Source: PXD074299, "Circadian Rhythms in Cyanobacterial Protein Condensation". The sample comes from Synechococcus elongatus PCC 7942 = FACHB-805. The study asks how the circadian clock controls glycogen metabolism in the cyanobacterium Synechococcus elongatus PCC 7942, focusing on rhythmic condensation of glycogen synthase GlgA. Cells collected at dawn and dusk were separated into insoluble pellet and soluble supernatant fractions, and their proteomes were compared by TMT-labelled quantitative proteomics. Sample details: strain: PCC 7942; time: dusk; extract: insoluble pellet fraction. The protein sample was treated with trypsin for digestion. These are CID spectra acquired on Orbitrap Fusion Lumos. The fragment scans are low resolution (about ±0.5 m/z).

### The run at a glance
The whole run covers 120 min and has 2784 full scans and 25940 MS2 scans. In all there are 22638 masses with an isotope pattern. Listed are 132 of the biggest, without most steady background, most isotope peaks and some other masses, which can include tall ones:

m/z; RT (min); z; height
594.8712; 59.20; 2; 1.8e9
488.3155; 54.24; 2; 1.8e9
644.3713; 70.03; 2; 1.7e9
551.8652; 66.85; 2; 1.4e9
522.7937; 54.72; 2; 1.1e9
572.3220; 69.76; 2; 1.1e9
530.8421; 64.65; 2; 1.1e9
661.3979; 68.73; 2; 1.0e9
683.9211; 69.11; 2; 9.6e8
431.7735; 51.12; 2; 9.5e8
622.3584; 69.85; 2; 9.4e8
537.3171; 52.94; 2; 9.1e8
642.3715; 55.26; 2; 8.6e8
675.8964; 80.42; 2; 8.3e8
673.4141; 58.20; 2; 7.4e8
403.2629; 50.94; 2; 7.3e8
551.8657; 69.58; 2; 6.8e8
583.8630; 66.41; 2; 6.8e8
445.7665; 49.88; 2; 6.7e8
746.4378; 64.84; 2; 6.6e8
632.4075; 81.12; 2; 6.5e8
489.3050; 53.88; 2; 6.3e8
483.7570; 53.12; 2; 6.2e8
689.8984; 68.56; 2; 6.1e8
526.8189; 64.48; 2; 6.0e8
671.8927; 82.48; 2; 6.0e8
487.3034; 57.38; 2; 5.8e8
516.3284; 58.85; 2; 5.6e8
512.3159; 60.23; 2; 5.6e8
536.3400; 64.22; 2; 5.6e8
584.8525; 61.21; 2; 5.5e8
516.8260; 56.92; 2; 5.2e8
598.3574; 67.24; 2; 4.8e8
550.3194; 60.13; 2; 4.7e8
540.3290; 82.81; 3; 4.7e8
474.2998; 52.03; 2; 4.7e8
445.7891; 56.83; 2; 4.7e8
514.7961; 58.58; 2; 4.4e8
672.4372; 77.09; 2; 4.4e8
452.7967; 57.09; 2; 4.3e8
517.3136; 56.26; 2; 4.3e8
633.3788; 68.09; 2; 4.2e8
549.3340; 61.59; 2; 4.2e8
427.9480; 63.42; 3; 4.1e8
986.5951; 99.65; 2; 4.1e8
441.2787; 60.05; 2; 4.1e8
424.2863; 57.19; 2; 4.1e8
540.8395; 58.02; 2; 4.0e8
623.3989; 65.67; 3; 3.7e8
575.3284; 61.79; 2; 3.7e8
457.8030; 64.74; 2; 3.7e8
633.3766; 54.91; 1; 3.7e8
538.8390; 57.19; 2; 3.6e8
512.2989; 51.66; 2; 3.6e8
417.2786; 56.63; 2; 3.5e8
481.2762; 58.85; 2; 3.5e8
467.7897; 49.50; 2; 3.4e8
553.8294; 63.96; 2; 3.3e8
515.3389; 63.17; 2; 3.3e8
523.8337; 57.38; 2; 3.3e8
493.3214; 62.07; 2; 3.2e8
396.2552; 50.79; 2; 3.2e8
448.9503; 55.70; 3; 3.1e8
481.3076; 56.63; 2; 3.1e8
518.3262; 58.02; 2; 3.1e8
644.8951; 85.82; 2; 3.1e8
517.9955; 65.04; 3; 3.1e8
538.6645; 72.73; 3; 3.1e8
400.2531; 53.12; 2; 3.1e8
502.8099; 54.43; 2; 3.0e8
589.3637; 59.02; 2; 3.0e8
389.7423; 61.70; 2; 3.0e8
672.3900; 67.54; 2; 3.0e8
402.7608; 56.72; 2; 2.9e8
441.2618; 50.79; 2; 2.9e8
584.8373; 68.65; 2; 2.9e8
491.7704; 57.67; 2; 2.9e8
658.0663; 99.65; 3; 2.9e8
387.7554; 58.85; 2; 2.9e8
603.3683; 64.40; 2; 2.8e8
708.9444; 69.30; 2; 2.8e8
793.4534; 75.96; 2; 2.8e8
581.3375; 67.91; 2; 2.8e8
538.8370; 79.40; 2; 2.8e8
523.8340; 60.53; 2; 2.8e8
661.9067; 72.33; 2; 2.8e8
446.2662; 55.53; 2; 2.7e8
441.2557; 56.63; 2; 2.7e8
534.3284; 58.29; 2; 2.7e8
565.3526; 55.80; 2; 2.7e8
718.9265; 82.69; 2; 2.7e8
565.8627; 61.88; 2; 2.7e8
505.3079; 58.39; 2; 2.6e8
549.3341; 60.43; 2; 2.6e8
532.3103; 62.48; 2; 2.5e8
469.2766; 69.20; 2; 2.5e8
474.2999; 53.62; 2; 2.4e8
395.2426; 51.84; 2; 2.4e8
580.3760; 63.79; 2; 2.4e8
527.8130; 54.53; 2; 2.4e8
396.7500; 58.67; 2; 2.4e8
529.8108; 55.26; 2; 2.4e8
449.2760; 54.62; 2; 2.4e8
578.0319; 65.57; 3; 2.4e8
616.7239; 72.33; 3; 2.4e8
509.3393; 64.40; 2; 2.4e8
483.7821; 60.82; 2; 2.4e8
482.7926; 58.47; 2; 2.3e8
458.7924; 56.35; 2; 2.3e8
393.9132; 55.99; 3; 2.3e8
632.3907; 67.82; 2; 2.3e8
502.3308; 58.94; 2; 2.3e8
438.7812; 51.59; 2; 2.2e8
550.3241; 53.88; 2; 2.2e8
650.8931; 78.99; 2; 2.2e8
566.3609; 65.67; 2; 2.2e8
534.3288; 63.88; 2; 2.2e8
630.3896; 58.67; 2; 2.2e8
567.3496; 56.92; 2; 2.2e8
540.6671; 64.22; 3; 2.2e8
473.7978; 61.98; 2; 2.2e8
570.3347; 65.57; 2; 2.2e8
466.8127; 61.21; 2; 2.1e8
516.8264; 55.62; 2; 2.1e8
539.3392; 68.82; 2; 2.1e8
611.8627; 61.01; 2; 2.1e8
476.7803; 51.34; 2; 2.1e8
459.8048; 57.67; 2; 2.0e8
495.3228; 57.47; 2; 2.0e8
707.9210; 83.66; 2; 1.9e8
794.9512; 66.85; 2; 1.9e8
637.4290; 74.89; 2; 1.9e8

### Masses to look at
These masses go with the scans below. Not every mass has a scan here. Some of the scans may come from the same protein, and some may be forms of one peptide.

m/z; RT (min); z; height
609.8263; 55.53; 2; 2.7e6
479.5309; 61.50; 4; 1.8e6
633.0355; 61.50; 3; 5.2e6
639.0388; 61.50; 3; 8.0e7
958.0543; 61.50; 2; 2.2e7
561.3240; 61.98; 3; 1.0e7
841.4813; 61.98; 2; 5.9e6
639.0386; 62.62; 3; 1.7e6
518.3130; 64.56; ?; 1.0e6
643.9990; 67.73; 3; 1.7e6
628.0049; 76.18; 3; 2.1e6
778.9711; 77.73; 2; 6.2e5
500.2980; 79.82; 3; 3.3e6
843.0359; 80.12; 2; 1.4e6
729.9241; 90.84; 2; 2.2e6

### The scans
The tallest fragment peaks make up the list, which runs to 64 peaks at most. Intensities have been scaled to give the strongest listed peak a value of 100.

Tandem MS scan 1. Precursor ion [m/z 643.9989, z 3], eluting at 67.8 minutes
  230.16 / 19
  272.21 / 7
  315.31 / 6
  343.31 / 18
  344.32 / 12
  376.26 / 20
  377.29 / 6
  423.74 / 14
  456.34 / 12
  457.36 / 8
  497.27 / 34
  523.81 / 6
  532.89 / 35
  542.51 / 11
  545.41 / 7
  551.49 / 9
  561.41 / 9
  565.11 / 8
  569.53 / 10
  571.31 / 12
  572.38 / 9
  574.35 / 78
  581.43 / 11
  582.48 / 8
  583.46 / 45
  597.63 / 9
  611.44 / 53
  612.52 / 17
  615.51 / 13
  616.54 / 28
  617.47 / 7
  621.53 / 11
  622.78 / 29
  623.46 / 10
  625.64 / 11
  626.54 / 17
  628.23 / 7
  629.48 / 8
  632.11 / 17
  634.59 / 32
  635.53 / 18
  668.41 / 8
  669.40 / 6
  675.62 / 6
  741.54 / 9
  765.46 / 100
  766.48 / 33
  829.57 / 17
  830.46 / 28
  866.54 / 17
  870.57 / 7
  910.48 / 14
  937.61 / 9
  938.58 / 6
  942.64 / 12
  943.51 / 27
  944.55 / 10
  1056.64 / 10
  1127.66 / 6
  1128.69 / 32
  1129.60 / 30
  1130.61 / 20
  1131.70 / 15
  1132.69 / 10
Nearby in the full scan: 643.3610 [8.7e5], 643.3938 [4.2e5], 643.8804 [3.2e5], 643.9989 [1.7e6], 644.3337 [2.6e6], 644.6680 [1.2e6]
Ions assigned: 272.21 = y2, 581.43 = y5, 668.41 = y6, 765.46 = y7, 866.54 = y8, 937.61 = y9, 423.74 = b5++, 497.27 = b6++, 532.89 = b7++, 583.46 = b8++, 632.11 = b9++, 675.62 = b10++, 523.81 = b7-H2O++, 574.35 = b8-H2O++, 622.78 = b9-H2O++, 571.31 = b3 or y11++, 766.48 = y7 isotope, 938.58 = y9 isotope
Top candidate: [TMT6plex]-GFHW[Dioxidation]GM[Oxidation]ATPSPVLPR (prob. 85%)
Protein: IMP dehydrogenase related 2 (Synpcc7942_1831, Q31M58)

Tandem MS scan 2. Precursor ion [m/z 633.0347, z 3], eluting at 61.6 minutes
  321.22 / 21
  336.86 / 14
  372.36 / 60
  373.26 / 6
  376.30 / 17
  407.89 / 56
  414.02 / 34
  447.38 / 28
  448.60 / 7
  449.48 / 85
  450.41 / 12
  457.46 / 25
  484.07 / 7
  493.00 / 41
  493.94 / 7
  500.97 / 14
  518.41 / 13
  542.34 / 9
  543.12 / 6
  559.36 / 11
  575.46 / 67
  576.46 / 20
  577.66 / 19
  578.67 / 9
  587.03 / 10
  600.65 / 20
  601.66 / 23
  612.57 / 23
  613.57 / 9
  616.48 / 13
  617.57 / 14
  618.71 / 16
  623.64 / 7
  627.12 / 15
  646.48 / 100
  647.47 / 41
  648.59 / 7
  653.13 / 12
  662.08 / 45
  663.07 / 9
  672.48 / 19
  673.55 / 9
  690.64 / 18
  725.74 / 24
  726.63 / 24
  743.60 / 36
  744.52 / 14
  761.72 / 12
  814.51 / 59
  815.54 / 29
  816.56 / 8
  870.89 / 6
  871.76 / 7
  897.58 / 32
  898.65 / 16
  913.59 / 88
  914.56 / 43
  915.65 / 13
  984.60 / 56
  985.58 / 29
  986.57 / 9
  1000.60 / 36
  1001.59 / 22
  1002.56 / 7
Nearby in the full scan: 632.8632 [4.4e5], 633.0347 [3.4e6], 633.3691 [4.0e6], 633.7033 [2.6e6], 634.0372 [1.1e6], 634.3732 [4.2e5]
Ions assigned: 376.30 = y1, 447.38 = y2, 518.41 = y3, 575.46 = y4, 646.48 = y5, 743.60 = y6, 414.02 = y7++, 897.58 = y8, 449.48 = y8++, 984.60 = y9, 493.00 = y9++, 559.36 = b4, 672.48 = b5, 814.51 = b7, 913.59 = b8, 457.46 = b8++, 1000.60 = b9, 500.97 = b9++, 662.08 = b13++, 690.64 = b14++, 761.72 = b16++, 484.07 = y9-H2O++, 617.57 = b12-H2O++, 653.13 = b13-H2O++, 372.36 = y6++ or b6++, 542.34 = y10++ or b4-NH3, 576.46 = y4 isotope, 647.47 = y5 isotope, 673.55 = b5 isotope, 744.52 = y6 isotope, 815.54 = b7 isotope, 898.65 = y8 isotope, 914.56 = b8 isotope, 985.58 = y9 isotope, 1001.59 = b9 isotope
Top candidate: [TMT6plex]-SQGGIAAVSAT[Dehydrated]PAGAAK[TMT6plex] (prob. 85%)
Protein: IMP dehydrogenase related 2 (Synpcc7942_1831, Q31M58)

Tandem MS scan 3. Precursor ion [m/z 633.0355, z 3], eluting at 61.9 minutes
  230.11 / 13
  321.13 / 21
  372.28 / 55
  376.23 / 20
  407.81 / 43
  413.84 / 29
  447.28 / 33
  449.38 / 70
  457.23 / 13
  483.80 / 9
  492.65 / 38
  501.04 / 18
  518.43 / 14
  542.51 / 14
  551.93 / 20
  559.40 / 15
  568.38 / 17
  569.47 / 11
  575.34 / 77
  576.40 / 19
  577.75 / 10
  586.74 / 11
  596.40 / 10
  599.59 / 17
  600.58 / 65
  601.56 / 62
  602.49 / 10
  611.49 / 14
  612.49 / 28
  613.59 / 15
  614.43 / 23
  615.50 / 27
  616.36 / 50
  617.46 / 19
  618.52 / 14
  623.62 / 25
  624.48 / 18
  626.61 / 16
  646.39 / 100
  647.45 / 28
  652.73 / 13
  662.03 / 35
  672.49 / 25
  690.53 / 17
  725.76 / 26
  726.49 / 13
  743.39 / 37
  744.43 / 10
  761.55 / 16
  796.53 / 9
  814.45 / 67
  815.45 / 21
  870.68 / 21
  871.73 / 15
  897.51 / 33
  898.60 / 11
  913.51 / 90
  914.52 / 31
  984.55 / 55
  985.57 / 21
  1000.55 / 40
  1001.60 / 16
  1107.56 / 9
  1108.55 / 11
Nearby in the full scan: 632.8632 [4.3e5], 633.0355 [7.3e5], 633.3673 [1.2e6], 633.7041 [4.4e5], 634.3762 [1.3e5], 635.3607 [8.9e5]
Same precursor as scan 2 and at about the same time. Recurring here: that scan's y3, y4, y5, y7++, y8, y8++, y9 and y9++.
Ions assigned: 376.23 = y1, 447.28 = y2, 518.43 = y3, 575.34 = y4, 646.39 = y5, 413.84 = y7++, 897.51 = y8, 449.38 = y8++, 984.55 = y9, 492.65 = y9++, 542.51 = y10++, 559.40 = b4, 672.49 = b5, 814.45 = b7, 913.51 = b8, 457.23 = b8++, 1000.55 = b9, 501.04 = b9++, 626.61 = b12++, 662.03 = b13++, 690.53 = b14++, 761.55 = b16++, 796.53 = b7-H2O, 372.28 = y6++ or b6++, 577.75 = y11++ or b11++, 743.39 = b6 or y6, 576.40 = y4 isotope, 647.45 = y5 isotope, 815.45 = b7 isotope, 898.60 = y8 isotope, 914.52 = b8 isotope, 985.57 = y9 isotope, 1001.60 = b9 isotope
Top candidate: [TMT6plex]-SQGGIAAVSAT[Dehydrated]PAGAAK[TMT6plex] (prob. 90%)
Protein: IMP dehydrogenase related 2 (Synpcc7942_1831, Q31M58)

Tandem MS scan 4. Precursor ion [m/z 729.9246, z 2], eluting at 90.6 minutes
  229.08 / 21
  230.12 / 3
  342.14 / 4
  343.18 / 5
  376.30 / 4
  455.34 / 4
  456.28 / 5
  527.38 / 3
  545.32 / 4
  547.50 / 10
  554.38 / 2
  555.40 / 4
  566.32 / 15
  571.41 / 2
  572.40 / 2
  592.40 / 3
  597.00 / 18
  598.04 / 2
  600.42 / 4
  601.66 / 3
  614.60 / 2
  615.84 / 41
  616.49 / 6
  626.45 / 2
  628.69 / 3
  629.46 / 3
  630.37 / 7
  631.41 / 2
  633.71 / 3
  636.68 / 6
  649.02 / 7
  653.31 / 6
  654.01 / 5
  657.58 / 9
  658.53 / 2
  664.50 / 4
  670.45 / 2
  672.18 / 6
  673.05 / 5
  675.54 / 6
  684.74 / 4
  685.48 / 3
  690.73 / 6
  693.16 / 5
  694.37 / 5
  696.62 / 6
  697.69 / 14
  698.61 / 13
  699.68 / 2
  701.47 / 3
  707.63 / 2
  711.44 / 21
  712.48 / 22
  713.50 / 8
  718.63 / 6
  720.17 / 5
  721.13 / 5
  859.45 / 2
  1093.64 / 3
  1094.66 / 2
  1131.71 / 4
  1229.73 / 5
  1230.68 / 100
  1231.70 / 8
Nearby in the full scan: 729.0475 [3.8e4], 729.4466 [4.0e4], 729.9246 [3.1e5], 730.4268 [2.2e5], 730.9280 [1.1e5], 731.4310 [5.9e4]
Ions assigned: 229.08 = y2, 859.45 = y8, 343.18 = b1, 600.42 = b4, 657.58 = b5, 1131.71 = b9, 1230.68 = b10, 572.40 = a4, 629.46 = a5, 658.53 = b5 isotope, 1231.70 = b10 isotope
Top candidate: [TMT6plex]-IASVGPTEFVPL (prob. 65%)
Protein: IMP dehydrogenase related 2 (Synpcc7942_1831, Q31M58), if the peptide is right

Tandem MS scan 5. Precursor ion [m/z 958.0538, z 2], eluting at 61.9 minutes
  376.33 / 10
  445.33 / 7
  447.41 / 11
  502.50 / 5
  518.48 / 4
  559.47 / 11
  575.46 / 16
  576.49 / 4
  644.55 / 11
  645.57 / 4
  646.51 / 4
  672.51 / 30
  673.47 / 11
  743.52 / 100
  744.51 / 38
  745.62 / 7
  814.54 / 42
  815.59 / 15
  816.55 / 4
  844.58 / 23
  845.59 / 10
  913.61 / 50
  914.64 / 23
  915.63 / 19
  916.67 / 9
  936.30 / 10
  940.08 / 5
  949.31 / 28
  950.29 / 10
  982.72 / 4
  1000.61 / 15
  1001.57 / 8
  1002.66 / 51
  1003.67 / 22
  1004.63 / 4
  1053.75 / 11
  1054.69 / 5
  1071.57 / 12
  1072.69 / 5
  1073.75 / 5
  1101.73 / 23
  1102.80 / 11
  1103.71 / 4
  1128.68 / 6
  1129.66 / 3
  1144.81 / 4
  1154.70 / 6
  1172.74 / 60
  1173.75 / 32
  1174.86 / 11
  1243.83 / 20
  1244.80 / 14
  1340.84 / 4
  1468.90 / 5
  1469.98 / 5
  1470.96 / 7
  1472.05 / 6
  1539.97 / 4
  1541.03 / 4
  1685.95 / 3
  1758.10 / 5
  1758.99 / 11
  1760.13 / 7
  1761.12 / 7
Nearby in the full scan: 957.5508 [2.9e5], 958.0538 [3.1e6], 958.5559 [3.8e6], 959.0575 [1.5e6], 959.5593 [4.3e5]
Against scan 3, this peptide measures about 18.01 Da heavier. Recurring here: scan 3's b7, b8, b9, y1, y2, y3, y4 and y5. Shifted by that mass: scan 3's y8 to 915.63, y9 to 1002.66.
Ions assigned: 376.33 = y1, 447.41 = y2, 518.48 = y3, 575.46 = y4, 646.51 = y5, 844.58 = y7, 915.63 = y8, 1002.66 = y9, 1101.73 = y10, 1172.74 = y11, 1243.83 = y12, 1470.96 = y15, 445.33 = b2, 502.50 = b3, 559.47 = b4, 672.51 = b5, 814.54 = b7, 913.61 = b8, 1000.61 = b9, 1071.57 = b10, 1340.84 = b13, 1468.90 = b15, 1539.97 = b16, 982.72 = b9-H2O, 1053.75 = b10-H2O, 644.55 = a5, 1144.81 = a11, 743.52 = y6 or b6, 949.31 = precursor-H2O++, 576.49 = y4 isotope, 673.47 = b5 isotope, 815.59 = b7 isotope, 845.59 = y7 isotope, 914.64 = b8 isotope, 916.67 = y8 isotope, 1001.57 = b9 isotope, 1003.67 = y9 isotope, 1072.69 = b10 isotope, 1102.80 = y10 isotope, 1173.75 = y11 isotope, 1244.80 = y12 isotope, 1469.98 = b15 isotope, 1472.05 = y15 isotope, 1541.03 = b16 isotope
Top candidate: [TMT6plex]-SQGGIAAVSATPAGAAK[TMT6plex] (prob. 99%)
Protein: IMP dehydrogenase related 2 (Synpcc7942_1831, Q31M58)

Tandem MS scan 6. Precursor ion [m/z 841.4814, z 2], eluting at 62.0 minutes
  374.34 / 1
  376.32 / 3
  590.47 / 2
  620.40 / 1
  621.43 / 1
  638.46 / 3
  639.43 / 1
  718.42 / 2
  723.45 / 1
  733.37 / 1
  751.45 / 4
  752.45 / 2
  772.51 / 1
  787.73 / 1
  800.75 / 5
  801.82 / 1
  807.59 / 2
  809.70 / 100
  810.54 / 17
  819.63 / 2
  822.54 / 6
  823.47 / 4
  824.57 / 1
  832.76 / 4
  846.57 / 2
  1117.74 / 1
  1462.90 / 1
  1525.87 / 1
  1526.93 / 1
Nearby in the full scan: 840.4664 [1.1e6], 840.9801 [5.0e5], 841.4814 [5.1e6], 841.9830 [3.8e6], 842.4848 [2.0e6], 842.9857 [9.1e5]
Ions assigned: 376.32 = y1, 590.47 = y3, 832.76 = precursor-H2O++
Top candidate: [TMT6plex]-TSM[Oxidation]GTLGAQTLK[TMT6plex] (prob. 90%)
Protein: IMP dehydrogenase related 2 (Synpcc7942_1831, Q31M58)

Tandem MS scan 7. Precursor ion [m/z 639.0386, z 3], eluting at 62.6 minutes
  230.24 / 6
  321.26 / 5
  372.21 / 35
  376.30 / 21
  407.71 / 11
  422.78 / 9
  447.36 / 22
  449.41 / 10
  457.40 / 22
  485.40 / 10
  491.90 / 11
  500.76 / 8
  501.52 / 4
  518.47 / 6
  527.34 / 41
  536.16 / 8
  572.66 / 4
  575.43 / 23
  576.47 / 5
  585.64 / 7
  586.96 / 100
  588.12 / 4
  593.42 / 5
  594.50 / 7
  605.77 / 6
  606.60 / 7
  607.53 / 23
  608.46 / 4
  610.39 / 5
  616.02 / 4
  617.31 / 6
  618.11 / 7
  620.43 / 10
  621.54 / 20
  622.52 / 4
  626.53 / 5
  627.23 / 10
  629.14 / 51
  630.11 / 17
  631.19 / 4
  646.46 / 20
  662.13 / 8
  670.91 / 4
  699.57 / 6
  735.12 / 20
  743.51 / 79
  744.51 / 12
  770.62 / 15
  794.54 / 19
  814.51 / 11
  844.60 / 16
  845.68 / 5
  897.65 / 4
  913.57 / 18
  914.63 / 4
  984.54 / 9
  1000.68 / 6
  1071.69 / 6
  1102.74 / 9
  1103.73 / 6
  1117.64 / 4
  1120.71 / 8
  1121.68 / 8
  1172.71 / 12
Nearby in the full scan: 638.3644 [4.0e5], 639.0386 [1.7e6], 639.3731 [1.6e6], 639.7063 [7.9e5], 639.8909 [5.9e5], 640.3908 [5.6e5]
The same neutral mass as scan 5, in a different charge state. Recurring here: that scan's b9, b10, y1, y2, y3, y4, y5 and y7.
Ions assigned: 376.30 = y1, 447.36 = y2, 518.47 = y3, 575.43 = y4, 646.46 = y5, 844.60 = y7, 422.78 = y7++, 814.51 = b7, 913.57 = b8, 457.40 = b8++, 1000.68 = b9, 500.76 = b9++, 1071.69 = b10, 536.16 = b10++, 670.91 = b13++, 699.57 = b14++, 735.12 = b15++, 770.62 = b16++, 449.41 = y8-H2O++, 485.40 = b3-NH3, 491.90 = b9-H2O++, 527.34 = b10-H2O++, 626.53 = b12-H2O++, 372.21 = y6++ or b6++, 586.96 = y11++ or b11++, 743.51 = y6 or b6, 1172.71 = y11 or b11, 576.47 = y4 isotope, 845.68 = y7 isotope, 914.63 = b8 isotope
Top candidate: [TMT6plex]-SQGGIAAVSATPAGAAK[TMT6plex] (prob. 99%)
Protein: IMP dehydrogenase related 2 (Synpcc7942_1831, Q31M58)

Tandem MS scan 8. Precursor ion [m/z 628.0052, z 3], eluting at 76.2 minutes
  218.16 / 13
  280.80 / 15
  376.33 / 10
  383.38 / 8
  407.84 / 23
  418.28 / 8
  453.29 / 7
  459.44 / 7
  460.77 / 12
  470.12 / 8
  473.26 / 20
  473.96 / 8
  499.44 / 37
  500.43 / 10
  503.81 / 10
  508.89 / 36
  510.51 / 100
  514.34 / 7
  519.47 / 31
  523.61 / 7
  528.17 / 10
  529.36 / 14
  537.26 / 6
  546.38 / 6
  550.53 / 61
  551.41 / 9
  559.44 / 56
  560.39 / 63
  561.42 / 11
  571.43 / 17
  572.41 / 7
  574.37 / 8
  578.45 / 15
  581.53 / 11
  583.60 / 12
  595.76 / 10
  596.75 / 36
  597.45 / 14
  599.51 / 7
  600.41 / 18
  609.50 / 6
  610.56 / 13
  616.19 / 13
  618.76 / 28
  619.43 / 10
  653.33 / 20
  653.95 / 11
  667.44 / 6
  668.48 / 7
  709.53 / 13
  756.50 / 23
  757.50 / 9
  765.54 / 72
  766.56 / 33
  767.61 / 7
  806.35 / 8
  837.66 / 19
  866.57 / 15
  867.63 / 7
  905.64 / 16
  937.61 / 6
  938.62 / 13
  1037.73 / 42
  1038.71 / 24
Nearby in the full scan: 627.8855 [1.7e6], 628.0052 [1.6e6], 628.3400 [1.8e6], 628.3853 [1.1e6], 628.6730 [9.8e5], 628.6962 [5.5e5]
Against scan 1, this peptide measures about 47.98 Da lighter. Shared peaks include scan 1's y5, y6, y7, y8 and y9. Moved by the same mass, divided by the ion's charge: that scan's b6++ to 473.26, b7++ to 508.89, b8++ to 559.44.
Ions assigned: 581.53 = y5, 668.48 = y6, 765.54 = y7, 383.38 = y7++, 866.57 = y8, 937.61 = y9, 571.43 = b3, 407.84 = b5++, 473.26 = b6++, 508.89 = b7++, 559.44 = b8++, 806.35 = b13++, 550.53 = b8-H2O++, 572.41 = b3 isotope, 766.56 = y7 isotope, 867.63 = y8 isotope
Top candidate: [TMT6plex]-GFHWGMATPSPVLPR (prob. 99%)
Protein: IMP dehydrogenase related 2 (Synpcc7942_1831, Q31M58)

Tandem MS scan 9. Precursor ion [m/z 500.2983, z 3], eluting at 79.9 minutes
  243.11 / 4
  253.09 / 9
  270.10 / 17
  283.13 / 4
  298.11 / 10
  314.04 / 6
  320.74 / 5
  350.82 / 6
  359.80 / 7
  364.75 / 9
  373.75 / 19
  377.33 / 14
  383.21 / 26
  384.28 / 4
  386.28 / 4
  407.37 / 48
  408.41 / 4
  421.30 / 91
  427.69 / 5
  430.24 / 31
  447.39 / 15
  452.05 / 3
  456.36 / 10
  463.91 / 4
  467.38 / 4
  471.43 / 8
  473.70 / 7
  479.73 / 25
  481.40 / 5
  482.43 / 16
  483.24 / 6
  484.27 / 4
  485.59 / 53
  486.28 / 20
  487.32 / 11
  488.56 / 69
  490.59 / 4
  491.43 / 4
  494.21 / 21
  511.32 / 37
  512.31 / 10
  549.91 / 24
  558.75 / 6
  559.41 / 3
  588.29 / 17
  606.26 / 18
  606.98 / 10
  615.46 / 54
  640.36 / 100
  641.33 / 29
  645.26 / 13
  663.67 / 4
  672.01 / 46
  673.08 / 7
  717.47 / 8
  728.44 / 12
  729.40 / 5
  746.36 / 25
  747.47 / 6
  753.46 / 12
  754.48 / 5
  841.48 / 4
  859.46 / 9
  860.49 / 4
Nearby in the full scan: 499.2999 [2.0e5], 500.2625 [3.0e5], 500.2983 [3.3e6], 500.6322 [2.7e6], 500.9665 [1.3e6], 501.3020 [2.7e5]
Ions assigned: none
Top candidate: none found

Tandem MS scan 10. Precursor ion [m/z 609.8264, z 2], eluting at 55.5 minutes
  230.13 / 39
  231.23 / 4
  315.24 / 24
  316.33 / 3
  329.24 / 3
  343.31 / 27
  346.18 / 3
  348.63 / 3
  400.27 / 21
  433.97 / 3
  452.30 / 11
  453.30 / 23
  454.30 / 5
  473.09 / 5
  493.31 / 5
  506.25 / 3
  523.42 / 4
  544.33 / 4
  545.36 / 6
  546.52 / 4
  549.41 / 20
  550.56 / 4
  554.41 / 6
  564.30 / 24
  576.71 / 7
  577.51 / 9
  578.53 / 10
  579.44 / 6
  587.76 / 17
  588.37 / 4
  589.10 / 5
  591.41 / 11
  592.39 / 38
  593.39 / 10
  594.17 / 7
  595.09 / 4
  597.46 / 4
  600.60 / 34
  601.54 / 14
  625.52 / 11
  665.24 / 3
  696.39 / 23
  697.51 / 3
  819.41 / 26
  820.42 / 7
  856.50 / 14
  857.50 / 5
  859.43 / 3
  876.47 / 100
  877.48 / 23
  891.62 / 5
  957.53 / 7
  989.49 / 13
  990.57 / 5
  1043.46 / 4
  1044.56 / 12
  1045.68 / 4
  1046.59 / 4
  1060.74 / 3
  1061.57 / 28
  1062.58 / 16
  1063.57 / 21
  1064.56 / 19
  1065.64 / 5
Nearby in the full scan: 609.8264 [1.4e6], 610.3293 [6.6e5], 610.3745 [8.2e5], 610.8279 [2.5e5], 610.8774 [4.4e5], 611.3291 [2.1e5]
Ions assigned: 665.24 = y6, 819.41 = y8, 876.47 = y9, 343.31 = b1, 400.27 = b2, 554.41 = b4, 625.52 = b5, 696.39 = b6, 856.50 = b7, 957.53 = b8, 1044.56 = b9, 346.18 = y3-NH3, 506.25 = y4-NH3, 859.43 = y9-NH3, 315.24 = a1, 597.46 = a5, 600.60 = precursor-H2O++, 697.51 = b6 isotope, 820.42 = y8 isotope, 857.50 = b7 isotope, 877.48 = y9 isotope, 1045.68 = b9 isotope
Top candidate: [TMT6plex]-IGPGAAC[Carbamidomethyl]TSR (prob. 99%)
Protein: IMP dehydrogenase related 2 (Synpcc7942_1831, Q31M58)

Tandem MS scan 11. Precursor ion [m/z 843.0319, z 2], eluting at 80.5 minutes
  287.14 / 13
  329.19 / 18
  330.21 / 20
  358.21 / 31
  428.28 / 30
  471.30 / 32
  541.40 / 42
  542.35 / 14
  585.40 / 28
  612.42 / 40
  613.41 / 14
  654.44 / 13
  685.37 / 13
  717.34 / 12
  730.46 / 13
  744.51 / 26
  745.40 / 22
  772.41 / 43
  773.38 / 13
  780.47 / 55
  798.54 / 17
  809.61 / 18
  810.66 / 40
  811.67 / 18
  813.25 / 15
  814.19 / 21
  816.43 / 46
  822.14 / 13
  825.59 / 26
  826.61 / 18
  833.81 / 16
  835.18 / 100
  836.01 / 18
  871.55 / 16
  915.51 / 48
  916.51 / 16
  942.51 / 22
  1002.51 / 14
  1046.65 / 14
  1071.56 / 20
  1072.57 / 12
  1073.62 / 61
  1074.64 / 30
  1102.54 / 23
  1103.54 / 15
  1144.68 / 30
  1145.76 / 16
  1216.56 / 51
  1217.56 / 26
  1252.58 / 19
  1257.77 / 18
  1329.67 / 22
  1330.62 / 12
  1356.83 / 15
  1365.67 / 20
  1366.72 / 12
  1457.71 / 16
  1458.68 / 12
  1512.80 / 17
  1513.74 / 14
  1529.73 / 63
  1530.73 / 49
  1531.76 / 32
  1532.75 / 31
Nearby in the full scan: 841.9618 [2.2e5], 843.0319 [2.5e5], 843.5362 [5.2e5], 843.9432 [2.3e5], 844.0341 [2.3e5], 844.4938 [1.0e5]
Ions assigned: 1073.62 = y8, 1144.68 = y9, 1257.77 = y10, 1356.83 = y11, 329.19 = b1, 428.28 = b2, 541.40 = b3, 612.42 = b4, 358.21 = y1-H2O, 871.55 = y6-H2O, 542.35 = b3 isotope, 613.41 = b4 isotope, 1074.64 = y8 isotope, 1145.76 = y9 isotope
Top candidate: [TMT6plex]-VVIAPSLLTEGK[TMT6plex] (prob. 30%)
Protein: IMP dehydrogenase related 2 (Synpcc7942_1831, Q31M58), if the peptide is right

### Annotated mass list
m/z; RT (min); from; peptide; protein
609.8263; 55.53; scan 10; [TMT6plex]-IGPGAAC[Carbamidomethyl]TSR; IMP dehydrogenase related 2 (Q31M58)
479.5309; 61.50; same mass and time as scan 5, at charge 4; [TMT6plex]-SQGGIAAVSATPAGAAK[TMT6plex]; IMP dehydrogenase related 2 (Q31M58)
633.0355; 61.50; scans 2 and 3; [TMT6plex]-SQGGIAAVSAT[Dehydrated]PAGAAK[TMT6plex]; IMP dehydrogenase related 2 (Q31M58)
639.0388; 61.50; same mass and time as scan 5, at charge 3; [TMT6plex]-SQGGIAAVSATPAGAAK[TMT6plex]; IMP dehydrogenase related 2 (Q31M58)
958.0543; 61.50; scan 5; [TMT6plex]-SQGGIAAVSATPAGAAK[TMT6plex]; IMP dehydrogenase related 2 (Q31M58)
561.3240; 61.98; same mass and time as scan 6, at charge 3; [TMT6plex]-TSM[Oxidation]GTLGAQTLK[TMT6plex]; IMP dehydrogenase related 2 (Q31M58)
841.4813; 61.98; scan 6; [TMT6plex]-TSM[Oxidation]GTLGAQTLK[TMT6plex]; IMP dehydrogenase related 2 (Q31M58)
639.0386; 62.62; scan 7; [TMT6plex]-SQGGIAAVSATPAGAAK[TMT6plex]; IMP dehydrogenase related 2 (Q31M58)
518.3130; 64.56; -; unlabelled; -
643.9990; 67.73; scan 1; [TMT6plex]-GFHW[Dioxidation]GM[Oxidation]ATPSPVLPR; IMP dehydrogenase related 2 (Q31M58)
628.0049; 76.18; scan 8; [TMT6plex]-GFHWGMATPSPVLPR; IMP dehydrogenase related 2 (Q31M58)
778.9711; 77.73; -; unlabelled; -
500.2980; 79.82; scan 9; unlabelled; -
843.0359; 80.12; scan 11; [TMT6plex]-VVIAPSLLTEGK[TMT6plex] (only a guess); IMP dehydrogenase related 2 (Q31M58), if the peptide is right
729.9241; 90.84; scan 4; [TMT6plex]-IASVGPTEFVPL (uncertain); IMP dehydrogenase related 2 (Q31M58), if the peptide is right

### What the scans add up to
- Scans 1, 2, 3, 5, 6, 7, 8 and 10: 4 peptides of IMP dehydrogenase related 2 (Synpcc7942_1831, Q31M58). These scans cover residues 128-144, 216-225, 297-311 and 346-357 of its 387 residues. Scans 4 and 11 may belong here too.